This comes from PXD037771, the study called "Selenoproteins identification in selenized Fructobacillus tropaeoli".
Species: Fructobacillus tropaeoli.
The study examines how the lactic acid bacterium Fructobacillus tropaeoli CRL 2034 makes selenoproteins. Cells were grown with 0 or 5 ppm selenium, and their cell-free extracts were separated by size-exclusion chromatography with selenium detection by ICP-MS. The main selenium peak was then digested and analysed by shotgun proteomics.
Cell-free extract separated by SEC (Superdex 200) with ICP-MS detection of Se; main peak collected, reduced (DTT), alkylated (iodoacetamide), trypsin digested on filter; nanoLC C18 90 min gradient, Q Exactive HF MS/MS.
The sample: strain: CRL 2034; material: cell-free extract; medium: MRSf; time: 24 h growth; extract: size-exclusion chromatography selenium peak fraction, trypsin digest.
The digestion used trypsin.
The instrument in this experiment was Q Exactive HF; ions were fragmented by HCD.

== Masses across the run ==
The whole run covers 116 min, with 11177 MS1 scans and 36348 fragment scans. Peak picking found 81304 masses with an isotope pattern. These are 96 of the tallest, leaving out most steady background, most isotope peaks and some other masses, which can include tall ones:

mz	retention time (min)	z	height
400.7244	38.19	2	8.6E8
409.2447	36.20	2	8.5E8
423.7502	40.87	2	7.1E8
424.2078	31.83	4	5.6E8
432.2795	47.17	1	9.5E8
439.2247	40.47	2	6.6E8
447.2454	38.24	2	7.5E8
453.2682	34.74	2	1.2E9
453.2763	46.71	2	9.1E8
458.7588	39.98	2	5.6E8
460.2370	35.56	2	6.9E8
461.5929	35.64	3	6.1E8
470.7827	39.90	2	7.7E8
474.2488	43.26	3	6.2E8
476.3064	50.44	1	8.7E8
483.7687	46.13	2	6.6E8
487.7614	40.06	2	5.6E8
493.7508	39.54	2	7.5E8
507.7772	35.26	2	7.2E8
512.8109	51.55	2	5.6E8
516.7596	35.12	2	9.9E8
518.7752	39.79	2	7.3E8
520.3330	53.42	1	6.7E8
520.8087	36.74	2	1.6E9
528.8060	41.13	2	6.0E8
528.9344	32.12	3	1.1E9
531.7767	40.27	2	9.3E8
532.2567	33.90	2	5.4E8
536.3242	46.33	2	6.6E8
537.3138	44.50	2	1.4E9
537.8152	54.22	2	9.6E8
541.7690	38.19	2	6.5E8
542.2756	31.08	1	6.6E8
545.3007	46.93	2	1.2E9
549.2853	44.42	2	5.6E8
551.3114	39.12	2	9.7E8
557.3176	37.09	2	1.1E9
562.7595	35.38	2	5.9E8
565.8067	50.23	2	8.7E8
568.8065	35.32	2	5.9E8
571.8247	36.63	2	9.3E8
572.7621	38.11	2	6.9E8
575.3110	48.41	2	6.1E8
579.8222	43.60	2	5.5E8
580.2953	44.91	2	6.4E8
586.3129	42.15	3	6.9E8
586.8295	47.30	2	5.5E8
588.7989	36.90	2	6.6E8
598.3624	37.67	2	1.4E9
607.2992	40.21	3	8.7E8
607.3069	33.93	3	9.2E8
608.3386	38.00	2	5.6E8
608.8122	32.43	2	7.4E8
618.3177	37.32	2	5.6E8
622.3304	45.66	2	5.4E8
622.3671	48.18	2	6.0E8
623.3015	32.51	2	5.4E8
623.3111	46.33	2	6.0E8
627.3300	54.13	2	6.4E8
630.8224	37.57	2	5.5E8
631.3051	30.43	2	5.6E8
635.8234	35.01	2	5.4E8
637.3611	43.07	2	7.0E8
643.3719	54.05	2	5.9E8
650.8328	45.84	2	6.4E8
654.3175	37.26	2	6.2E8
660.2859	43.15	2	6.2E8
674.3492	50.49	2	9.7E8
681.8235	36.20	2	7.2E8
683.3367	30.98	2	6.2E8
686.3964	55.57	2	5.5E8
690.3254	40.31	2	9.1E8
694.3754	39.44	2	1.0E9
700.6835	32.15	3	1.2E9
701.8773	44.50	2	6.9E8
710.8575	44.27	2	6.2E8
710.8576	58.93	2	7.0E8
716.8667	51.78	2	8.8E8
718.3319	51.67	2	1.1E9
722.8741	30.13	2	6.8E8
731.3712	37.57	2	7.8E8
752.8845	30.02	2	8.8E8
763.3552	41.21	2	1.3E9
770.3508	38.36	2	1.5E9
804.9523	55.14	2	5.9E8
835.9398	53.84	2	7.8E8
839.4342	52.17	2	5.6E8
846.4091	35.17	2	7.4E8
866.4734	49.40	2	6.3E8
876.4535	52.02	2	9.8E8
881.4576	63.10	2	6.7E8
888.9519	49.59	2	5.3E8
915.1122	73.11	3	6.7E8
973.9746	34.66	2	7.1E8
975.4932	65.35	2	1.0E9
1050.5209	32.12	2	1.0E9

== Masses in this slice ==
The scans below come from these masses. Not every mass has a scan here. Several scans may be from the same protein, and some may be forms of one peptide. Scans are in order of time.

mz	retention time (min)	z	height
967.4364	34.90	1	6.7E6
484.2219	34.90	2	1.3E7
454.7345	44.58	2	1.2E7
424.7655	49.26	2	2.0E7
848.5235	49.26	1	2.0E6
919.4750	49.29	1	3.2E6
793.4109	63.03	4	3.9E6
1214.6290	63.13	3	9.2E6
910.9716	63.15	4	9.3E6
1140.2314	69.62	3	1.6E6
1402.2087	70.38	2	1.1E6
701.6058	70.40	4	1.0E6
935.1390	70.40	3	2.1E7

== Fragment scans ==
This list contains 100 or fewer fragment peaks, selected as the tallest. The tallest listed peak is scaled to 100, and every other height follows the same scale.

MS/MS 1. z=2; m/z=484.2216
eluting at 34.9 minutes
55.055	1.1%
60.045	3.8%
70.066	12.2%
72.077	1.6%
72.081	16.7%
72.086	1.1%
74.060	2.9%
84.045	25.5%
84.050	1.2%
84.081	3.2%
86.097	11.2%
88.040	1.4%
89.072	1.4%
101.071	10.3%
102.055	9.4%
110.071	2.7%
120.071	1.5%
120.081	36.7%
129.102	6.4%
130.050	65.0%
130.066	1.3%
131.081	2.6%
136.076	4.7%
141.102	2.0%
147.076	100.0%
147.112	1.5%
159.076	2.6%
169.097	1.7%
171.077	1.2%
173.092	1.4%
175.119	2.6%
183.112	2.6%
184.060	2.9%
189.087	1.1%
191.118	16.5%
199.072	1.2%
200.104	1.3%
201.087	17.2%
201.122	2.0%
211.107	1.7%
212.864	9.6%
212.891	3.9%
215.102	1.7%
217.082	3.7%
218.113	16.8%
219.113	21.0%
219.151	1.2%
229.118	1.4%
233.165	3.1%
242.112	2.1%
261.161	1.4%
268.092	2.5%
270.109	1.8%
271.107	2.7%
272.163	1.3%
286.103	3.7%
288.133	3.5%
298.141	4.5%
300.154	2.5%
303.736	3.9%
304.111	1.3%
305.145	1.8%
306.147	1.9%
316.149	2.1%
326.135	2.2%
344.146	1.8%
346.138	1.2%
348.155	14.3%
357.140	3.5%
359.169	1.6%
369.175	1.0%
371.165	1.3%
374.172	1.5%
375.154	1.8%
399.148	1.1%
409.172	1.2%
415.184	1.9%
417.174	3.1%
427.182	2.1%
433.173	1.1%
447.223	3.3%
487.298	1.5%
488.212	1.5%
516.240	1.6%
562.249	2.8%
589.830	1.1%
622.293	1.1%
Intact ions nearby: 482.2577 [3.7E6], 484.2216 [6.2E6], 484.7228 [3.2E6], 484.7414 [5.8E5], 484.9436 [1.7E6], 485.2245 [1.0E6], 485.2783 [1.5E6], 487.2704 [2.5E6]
Assignments: 147.076 y1; 218.113 y2; 305.145 y3; 219.113 b2; 348.155 b3; 447.223 b4; 562.249 b5; 130.050 y1-17; 200.104 y2-18; 201.087 y2-17; 191.118 a2; 131.081 internal SA-28; 159.076 internal SA; 171.077 internal TS-18; 189.087 internal TS; 199.072 internal DT-18; 201.122 internal EV-28; 211.107 internal EV-18; 215.102 internal VD; 217.082 internal DT; 229.118 internal EV; 286.103 internal DTS-18; 298.141 internal VDT-18; 300.154 internal AEV; 304.111 internal DTS; 316.149 internal VDT; 326.135 internal EVD-18; 344.146 internal EVD; 415.184 internal AEVD; 60.045 imm(S); 72.081 imm(V); 74.060 imm(T); 84.045 imm(E-18); 88.040 imm(D); 101.071 imm(Q); 102.055 imm(E); 120.081 imm(F)
Best match: FAEVDTSAQ [99%]
Source protein: DUF2140 family (YpmS) (R53137_KAKDMLNK_00653, A0ABN9YSS8)

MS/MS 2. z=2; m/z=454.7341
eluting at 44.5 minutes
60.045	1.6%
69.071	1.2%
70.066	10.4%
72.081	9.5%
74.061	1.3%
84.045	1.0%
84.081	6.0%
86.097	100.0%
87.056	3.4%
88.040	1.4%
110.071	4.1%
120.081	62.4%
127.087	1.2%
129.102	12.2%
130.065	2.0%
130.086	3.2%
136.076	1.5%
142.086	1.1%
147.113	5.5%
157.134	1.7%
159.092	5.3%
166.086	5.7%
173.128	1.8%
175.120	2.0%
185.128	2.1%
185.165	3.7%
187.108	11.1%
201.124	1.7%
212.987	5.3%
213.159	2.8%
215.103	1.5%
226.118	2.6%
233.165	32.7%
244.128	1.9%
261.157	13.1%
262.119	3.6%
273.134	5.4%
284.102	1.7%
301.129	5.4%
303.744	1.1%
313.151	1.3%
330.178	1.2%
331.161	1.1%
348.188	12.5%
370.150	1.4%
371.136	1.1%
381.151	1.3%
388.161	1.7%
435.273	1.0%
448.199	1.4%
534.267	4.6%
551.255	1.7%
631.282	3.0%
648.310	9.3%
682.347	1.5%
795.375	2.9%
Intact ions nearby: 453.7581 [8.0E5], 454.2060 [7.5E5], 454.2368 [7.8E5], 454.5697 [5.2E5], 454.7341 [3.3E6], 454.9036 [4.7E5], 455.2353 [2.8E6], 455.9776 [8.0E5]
Assignments: 147.113 y1; 348.188 y3; 534.267 y4; 795.375 y6; 261.157 b2; 648.310 b5; 129.102 y1-18; 130.086 y1-17; 244.128 y2-17; 330.178 y3-18; 331.161 y3-17; 631.282 b5-17; 233.165 a2; 262.119 internal FN; 273.134 internal NW-28; 301.129 internal NW; 370.150 internal NWS-18; 388.161 internal NWS; 448.199 internal FNW; 60.045 imm(S); 84.081 imm(K-17); 86.097 imm(L/I); 87.056 imm(N); 120.081 imm(F); 159.092 imm(W)
Best match: LFNWSNK [99%]
Source protein: Uncharacterized protein (R53137_KAKDMLNK_00725, A0ABM9MTL5)

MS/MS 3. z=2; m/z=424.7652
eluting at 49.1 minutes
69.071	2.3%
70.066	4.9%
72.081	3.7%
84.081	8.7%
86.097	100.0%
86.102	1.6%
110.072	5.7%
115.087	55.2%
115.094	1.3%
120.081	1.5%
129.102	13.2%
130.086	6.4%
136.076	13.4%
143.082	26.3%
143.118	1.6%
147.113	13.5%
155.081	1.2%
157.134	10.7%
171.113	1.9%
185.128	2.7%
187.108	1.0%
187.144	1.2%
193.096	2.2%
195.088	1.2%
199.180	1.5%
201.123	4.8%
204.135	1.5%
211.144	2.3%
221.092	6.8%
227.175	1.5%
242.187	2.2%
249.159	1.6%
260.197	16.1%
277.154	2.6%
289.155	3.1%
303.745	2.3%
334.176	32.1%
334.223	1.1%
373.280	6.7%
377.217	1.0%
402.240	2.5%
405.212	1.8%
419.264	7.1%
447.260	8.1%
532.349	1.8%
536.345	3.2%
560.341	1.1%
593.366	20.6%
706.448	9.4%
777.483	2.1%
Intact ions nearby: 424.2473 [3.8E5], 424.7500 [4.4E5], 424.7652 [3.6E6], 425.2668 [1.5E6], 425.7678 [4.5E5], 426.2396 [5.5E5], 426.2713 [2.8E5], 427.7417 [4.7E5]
Assignments: 147.113 y1; 260.197 y2; 373.280 y3; 536.345 y4; 593.366 y5; 706.448 y6; 777.483 y7; 143.082 b2; 129.102 y1-18; 130.086 y1-17; 242.187 y2-18; 115.087 a2; 143.118 internal LG-28; 157.134 internal AL-28; 171.113 internal LG; 185.128 internal AL; 193.096 internal GY-28; 199.180 internal LL-28; 221.092 internal GY; 227.175 internal LL; 249.159 internal YL-28; 277.154 internal YL; 334.176 internal LGY; 405.212 internal ALGY; 447.260 internal LGYL; 84.081 imm(K-17); 86.097 imm(L/I); 136.076 imm(Y)
Best match: AALGYLLK [99%]
Source protein: DUF2140 family (YpmS) (R53137_KAKDMLNK_00653, A0ABN9YSS8)

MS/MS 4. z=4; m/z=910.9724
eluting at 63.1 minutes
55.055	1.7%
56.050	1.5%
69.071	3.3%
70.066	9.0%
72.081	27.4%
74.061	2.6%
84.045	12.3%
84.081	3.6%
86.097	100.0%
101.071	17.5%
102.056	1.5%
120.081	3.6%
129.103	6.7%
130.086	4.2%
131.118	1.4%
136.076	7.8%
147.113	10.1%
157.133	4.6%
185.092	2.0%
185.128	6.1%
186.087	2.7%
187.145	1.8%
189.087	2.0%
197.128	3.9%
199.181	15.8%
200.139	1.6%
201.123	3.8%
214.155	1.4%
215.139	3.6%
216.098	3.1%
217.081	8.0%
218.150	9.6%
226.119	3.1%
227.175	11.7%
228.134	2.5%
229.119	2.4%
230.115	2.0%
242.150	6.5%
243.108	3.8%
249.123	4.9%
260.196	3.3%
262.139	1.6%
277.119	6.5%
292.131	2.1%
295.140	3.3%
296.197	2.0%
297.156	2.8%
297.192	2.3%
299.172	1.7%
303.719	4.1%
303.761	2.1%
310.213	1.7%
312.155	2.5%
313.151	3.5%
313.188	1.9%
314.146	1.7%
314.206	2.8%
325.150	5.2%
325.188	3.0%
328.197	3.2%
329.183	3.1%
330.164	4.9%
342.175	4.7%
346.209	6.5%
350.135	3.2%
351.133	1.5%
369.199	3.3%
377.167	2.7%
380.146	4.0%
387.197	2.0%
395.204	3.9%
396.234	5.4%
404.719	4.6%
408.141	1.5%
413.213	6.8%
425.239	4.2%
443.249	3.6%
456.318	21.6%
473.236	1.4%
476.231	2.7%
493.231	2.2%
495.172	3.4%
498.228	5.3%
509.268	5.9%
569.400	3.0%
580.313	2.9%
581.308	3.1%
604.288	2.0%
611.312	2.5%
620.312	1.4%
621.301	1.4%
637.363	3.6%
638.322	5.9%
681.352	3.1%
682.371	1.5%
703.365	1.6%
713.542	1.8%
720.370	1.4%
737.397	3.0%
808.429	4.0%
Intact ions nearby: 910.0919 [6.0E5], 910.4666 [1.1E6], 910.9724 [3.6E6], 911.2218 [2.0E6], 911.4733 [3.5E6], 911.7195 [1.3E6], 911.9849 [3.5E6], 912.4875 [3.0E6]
Assignments: 147.113 y1; 74.061 y1^2; 218.150 y2; 346.209 y3; 509.268 y4; 580.313 y5; 681.352 y6; 243.108 b2; 342.175 b3; 413.213 b4; 581.308 b6; 638.322 b7; 737.397 b8; 808.429 b9; 129.103 y1-18; 130.086 y1-17; 200.139 y2-18; 201.123 y2-17; 328.197 y3-18; 329.183 y3-17; 325.150 b3-17; 395.204 b4-18; 493.231 b5-17; 620.312 b7-18; 621.301 b7-17; 720.370 b8-17; 101.071 a1; 157.133 internal AI-28; 185.092 internal PS; 185.128 internal AI; 186.087 internal QG; 187.145 internal IT-28; 197.128 internal IT-18; 214.155 internal IQ-28; 215.139 internal IT; 216.098 internal SQ; 226.119 internal QP; 228.134 internal AGV; 229.119 internal LD; 230.115 internal TQ; 242.150 internal IQ; 292.131 internal YQ; 295.140 internal QPS-18; 297.156 internal APAG; 299.172 internal GQI; 312.155 internal TLD-18; 313.151 internal QPS; 313.188 internal AIQ; 314.146 internal QGQ; 325.188 internal PAGV; 330.164 internal TLD; 443.249 internal ITLD; 498.228 internal PSQGQ; 611.312 internal PSQGQI; 70.066 imm(P); 72.081 imm(V); 84.045 imm(Q-17); 84.081 imm(K-17); 86.097 imm(L/I); 136.076 imm(Y)
Best match: QNVAPAGVAIQPSQGQITLDLSQLTQDGQTAYQAK via the M+1 peak [85%]
Source protein: DUF2140 family (YpmS) (R53137_KAKDMLNK_00653, A0ABN9YSS8)

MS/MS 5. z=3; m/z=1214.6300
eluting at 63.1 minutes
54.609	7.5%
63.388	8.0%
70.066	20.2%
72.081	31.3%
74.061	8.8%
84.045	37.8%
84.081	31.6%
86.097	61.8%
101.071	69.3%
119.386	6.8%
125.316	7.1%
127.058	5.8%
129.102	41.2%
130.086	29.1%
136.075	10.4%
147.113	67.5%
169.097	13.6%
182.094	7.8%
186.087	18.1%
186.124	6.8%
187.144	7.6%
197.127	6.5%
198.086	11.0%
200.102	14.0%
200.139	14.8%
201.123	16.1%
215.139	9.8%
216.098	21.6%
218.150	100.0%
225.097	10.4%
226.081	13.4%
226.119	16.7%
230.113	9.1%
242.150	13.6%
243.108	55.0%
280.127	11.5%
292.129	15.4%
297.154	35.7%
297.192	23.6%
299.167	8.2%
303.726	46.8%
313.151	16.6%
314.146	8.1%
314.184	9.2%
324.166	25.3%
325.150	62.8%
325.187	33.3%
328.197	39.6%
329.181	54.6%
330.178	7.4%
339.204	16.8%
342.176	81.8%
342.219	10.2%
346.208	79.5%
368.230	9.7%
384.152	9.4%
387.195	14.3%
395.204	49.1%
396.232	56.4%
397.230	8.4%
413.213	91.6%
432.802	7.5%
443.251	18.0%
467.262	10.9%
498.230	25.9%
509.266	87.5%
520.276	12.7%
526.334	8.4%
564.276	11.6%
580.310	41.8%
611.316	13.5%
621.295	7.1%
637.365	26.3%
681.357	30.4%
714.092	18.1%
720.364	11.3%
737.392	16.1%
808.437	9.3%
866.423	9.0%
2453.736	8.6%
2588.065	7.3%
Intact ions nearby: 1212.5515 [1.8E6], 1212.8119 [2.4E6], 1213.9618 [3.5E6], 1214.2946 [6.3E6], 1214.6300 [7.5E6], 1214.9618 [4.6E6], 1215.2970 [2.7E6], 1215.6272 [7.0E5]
Assignments: 147.113 y1; 74.061 y1^2; 218.150 y2; 346.208 y3; 509.266 y4; 580.310 y5; 681.357 y6; 243.108 b2; 342.176 b3; 413.213 b4; 737.392 b8; 808.437 b9; 129.102 y1-18; 130.086 y1-17; 200.139 y2-18; 201.123 y2-17; 328.197 y3-18; 329.181 y3-17; 225.097 b2-18; 226.081 b2-17; 324.166 b3-18; 325.150 b3-17; 395.204 b4-18; 564.276 b6-17; 621.295 b7-17; 720.364 b8-17; 101.071 a1; 314.184 a3; 169.097 internal AP; 186.087 internal QG; 187.144 internal IT-28; 197.127 internal IT-18; 198.086 internal SQ-18; 200.102 internal QA; 215.139 internal IT; 216.098 internal SQ; 226.119 internal QP; 230.113 internal TQ; 242.150 internal IQ; 292.129 internal YQ; 297.154 internal APAG; 313.151 internal QPS; 314.146 internal QGQ; 325.187 internal PAGV; 339.204 internal IQP; 443.251 internal ITLD; 498.230 internal PSQGQ; 611.316 internal PSQGQI; 70.066 imm(P); 72.081 imm(V); 84.045 imm(Q-17); 84.081 imm(K-17); 86.097 imm(L/I); 136.075 imm(Y)
Best match: QNVAPAGVAIQPSQGQITLDLSQLTQDGQTAYQAK via the M+2 peak [85%]
Source protein: DUF2140 family (YpmS) (R53137_KAKDMLNK_00653, A0ABN9YSS8)

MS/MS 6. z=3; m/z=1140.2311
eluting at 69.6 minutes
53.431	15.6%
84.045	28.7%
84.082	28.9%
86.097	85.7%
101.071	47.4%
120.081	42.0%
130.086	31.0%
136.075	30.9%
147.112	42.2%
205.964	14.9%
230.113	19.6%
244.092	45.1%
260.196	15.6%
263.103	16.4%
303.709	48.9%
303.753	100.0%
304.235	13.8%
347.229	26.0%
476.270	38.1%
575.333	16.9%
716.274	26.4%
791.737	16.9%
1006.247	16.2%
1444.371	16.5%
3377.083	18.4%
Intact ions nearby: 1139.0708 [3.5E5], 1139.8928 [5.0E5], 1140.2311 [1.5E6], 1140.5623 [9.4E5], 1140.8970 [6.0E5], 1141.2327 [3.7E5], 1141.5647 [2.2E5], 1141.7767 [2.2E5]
Assignments: 147.112 y1; 260.196 y2; 347.229 y3; 476.270 y4; 575.333 y5; 244.092 b2; 130.086 y1-17; 230.113 internal QT; 263.103 internal DF; 84.045 imm(E-18); 84.082 imm(K-17); 86.097 imm(L/I); 101.071 imm(Q); 120.081 imm(F)
Best match: DQQDKEIQTQVDFLQAENDQLLDQVESLK via the M+1 peak [55%]
Source protein: Uncharacterized protein (R53137_KAKDMLNK_00725, A0ABM9MTL5), if the peptide is right

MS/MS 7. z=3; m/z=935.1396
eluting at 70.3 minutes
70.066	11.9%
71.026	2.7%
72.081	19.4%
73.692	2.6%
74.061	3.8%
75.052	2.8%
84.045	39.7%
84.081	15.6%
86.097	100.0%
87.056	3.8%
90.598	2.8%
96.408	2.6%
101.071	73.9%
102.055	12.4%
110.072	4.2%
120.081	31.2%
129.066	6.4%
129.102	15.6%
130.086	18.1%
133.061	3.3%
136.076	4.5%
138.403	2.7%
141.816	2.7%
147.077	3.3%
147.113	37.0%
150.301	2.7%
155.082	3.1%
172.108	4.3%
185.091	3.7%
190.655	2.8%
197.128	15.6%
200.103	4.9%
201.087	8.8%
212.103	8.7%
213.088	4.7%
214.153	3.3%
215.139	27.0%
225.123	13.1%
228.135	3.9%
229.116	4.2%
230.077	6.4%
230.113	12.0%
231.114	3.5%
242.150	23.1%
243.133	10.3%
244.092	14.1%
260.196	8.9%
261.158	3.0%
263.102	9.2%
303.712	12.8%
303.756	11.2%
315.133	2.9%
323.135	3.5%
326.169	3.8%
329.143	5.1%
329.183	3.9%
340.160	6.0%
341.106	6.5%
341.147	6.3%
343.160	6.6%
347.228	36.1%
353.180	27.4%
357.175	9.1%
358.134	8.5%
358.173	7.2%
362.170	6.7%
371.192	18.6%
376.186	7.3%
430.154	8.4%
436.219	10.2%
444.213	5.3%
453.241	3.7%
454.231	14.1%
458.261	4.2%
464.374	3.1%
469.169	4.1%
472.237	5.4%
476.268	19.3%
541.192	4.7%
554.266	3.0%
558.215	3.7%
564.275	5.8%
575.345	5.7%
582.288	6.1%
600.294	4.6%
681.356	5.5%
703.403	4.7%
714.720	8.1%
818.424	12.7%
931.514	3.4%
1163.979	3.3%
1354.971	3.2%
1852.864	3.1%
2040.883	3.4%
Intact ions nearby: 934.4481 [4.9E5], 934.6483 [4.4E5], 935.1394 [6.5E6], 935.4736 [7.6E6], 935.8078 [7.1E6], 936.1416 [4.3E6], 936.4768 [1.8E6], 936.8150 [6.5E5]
Assignments: 147.113 y1; 74.061 y1^2; 260.196 y2; 347.228 y3; 476.268 y4; 575.345 y5; 703.403 y6; 818.424 y7; 931.514 y8; 243.133 b2; 371.192 b3; 472.237 b4; 600.294 b5; 129.102 y1-18; 130.086 y1-17; 458.261 y4-18; 225.123 b2-18; 353.180 b3-18; 454.231 b4-18; 582.288 b5-18; 681.356 b6-18; 102.055 a1; 215.139 a2; 172.108 internal QA-28; 200.103 internal QA; 201.087 internal AE; 212.103 internal QT-18; 214.153 internal IQ-28; 228.135 internal QV; 229.116 internal LD; 230.077 internal ND; 230.113 internal QT; 242.150 internal IQ; 244.092 internal EN; 261.158 internal FL; 263.102 internal DF; 329.143 internal QAE; 329.183 internal TQV; 340.160 internal QTQ-18; 343.160 internal QVD; 357.175 internal DQL; 358.134 internal NDQ; 358.173 internal QTQ; 362.170 internal VDF; 376.186 internal DFL; 430.154 internal AEND; 72.081 imm(V); 84.045 imm(E-18); 84.081 imm(K-17); 86.097 imm(L/I); 87.056 imm(N); 101.071 imm(Q); 120.081 imm(F)
Best match: EIQTQVDFLQAENDQLLDQVESLK [99%]
Source protein: Uncharacterized protein (R53137_KAKDMLNK_00725, A0ABM9MTL5)

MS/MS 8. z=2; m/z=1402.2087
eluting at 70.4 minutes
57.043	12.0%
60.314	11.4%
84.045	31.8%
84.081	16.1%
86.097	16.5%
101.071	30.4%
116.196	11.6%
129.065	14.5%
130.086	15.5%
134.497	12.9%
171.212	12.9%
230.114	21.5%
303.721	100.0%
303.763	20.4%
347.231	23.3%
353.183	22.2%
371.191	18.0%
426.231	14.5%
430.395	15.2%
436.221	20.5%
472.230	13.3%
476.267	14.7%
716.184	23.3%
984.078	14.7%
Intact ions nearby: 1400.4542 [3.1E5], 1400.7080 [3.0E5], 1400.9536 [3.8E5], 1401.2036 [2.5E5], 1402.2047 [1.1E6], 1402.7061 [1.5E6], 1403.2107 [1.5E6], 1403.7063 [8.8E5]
The same neutral mass as scan 7, in a different charge state and at about the same time. Shared peaks include scan 7's b3, y3 and y4.
Assignments: 347.231 y3; 476.267 y4; 371.191 b3; 130.086 y1-17; 353.183 b3-18; 84.045 imm(E-18); 84.081 imm(K-17); 86.097 imm(L/I); 101.071 imm(Q)
Best match: EIQTQVDFLQAENDQLLDQVESLK [60%]
Source protein: Uncharacterized protein (R53137_KAKDMLNK_00725, A0ABM9MTL5), if the peptide is right

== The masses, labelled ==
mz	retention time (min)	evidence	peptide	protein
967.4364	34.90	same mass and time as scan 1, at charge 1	FAEVDTSAQ	DUF2140 family (YpmS) (A0ABN9YSS8)
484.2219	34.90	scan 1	FAEVDTSAQ	DUF2140 family (YpmS) (A0ABN9YSS8)
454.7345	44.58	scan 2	LFNWSNK	Uncharacterized protein (A0ABM9MTL5)
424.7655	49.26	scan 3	AALGYLLK	DUF2140 family (YpmS) (A0ABN9YSS8)
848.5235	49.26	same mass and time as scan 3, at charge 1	AALGYLLK	DUF2140 family (YpmS) (A0ABN9YSS8)
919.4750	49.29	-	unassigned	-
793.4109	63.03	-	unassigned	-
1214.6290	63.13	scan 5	QNVAPAGVAIQPSQGQITLDLSQLTQDGQTAYQAK via the M+2 peak	DUF2140 family (YpmS) (A0ABN9YSS8)
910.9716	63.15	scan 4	QNVAPAGVAIQPSQGQITLDLSQLTQDGQTAYQAK via the M+1 peak	DUF2140 family (YpmS) (A0ABN9YSS8)
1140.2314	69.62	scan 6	DQQDKEIQTQVDFLQAENDQLLDQVESLK via the M+1 peak (uncertain)	Uncharacterized protein (A0ABM9MTL5), if the peptide is right
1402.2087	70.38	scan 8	EIQTQVDFLQAENDQLLDQVESLK (uncertain)	Uncharacterized protein (A0ABM9MTL5), if the peptide is right
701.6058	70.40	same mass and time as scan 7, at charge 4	EIQTQVDFLQAENDQLLDQVESLK	Uncharacterized protein (A0ABM9MTL5)
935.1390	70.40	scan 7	EIQTQVDFLQAENDQLLDQVESLK	Uncharacterized protein (A0ABM9MTL5)

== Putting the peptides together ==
- Scans 1, 3, 4 and 5: 3 peptides of DUF2140 family (YpmS) (R53137_KAKDMLNK_00653, A0ABN9YSS8). These scans cover residues 129-171 and 182-190 of its 190 residues.
- Scans 2 and 7: 2 peptides of Uncharacterized protein (R53137_KAKDMLNK_00725, A0ABM9MTL5). These scans cover residues 3-9 and 16-39 of its 113 residues. Scans 6 and 8 may belong here too.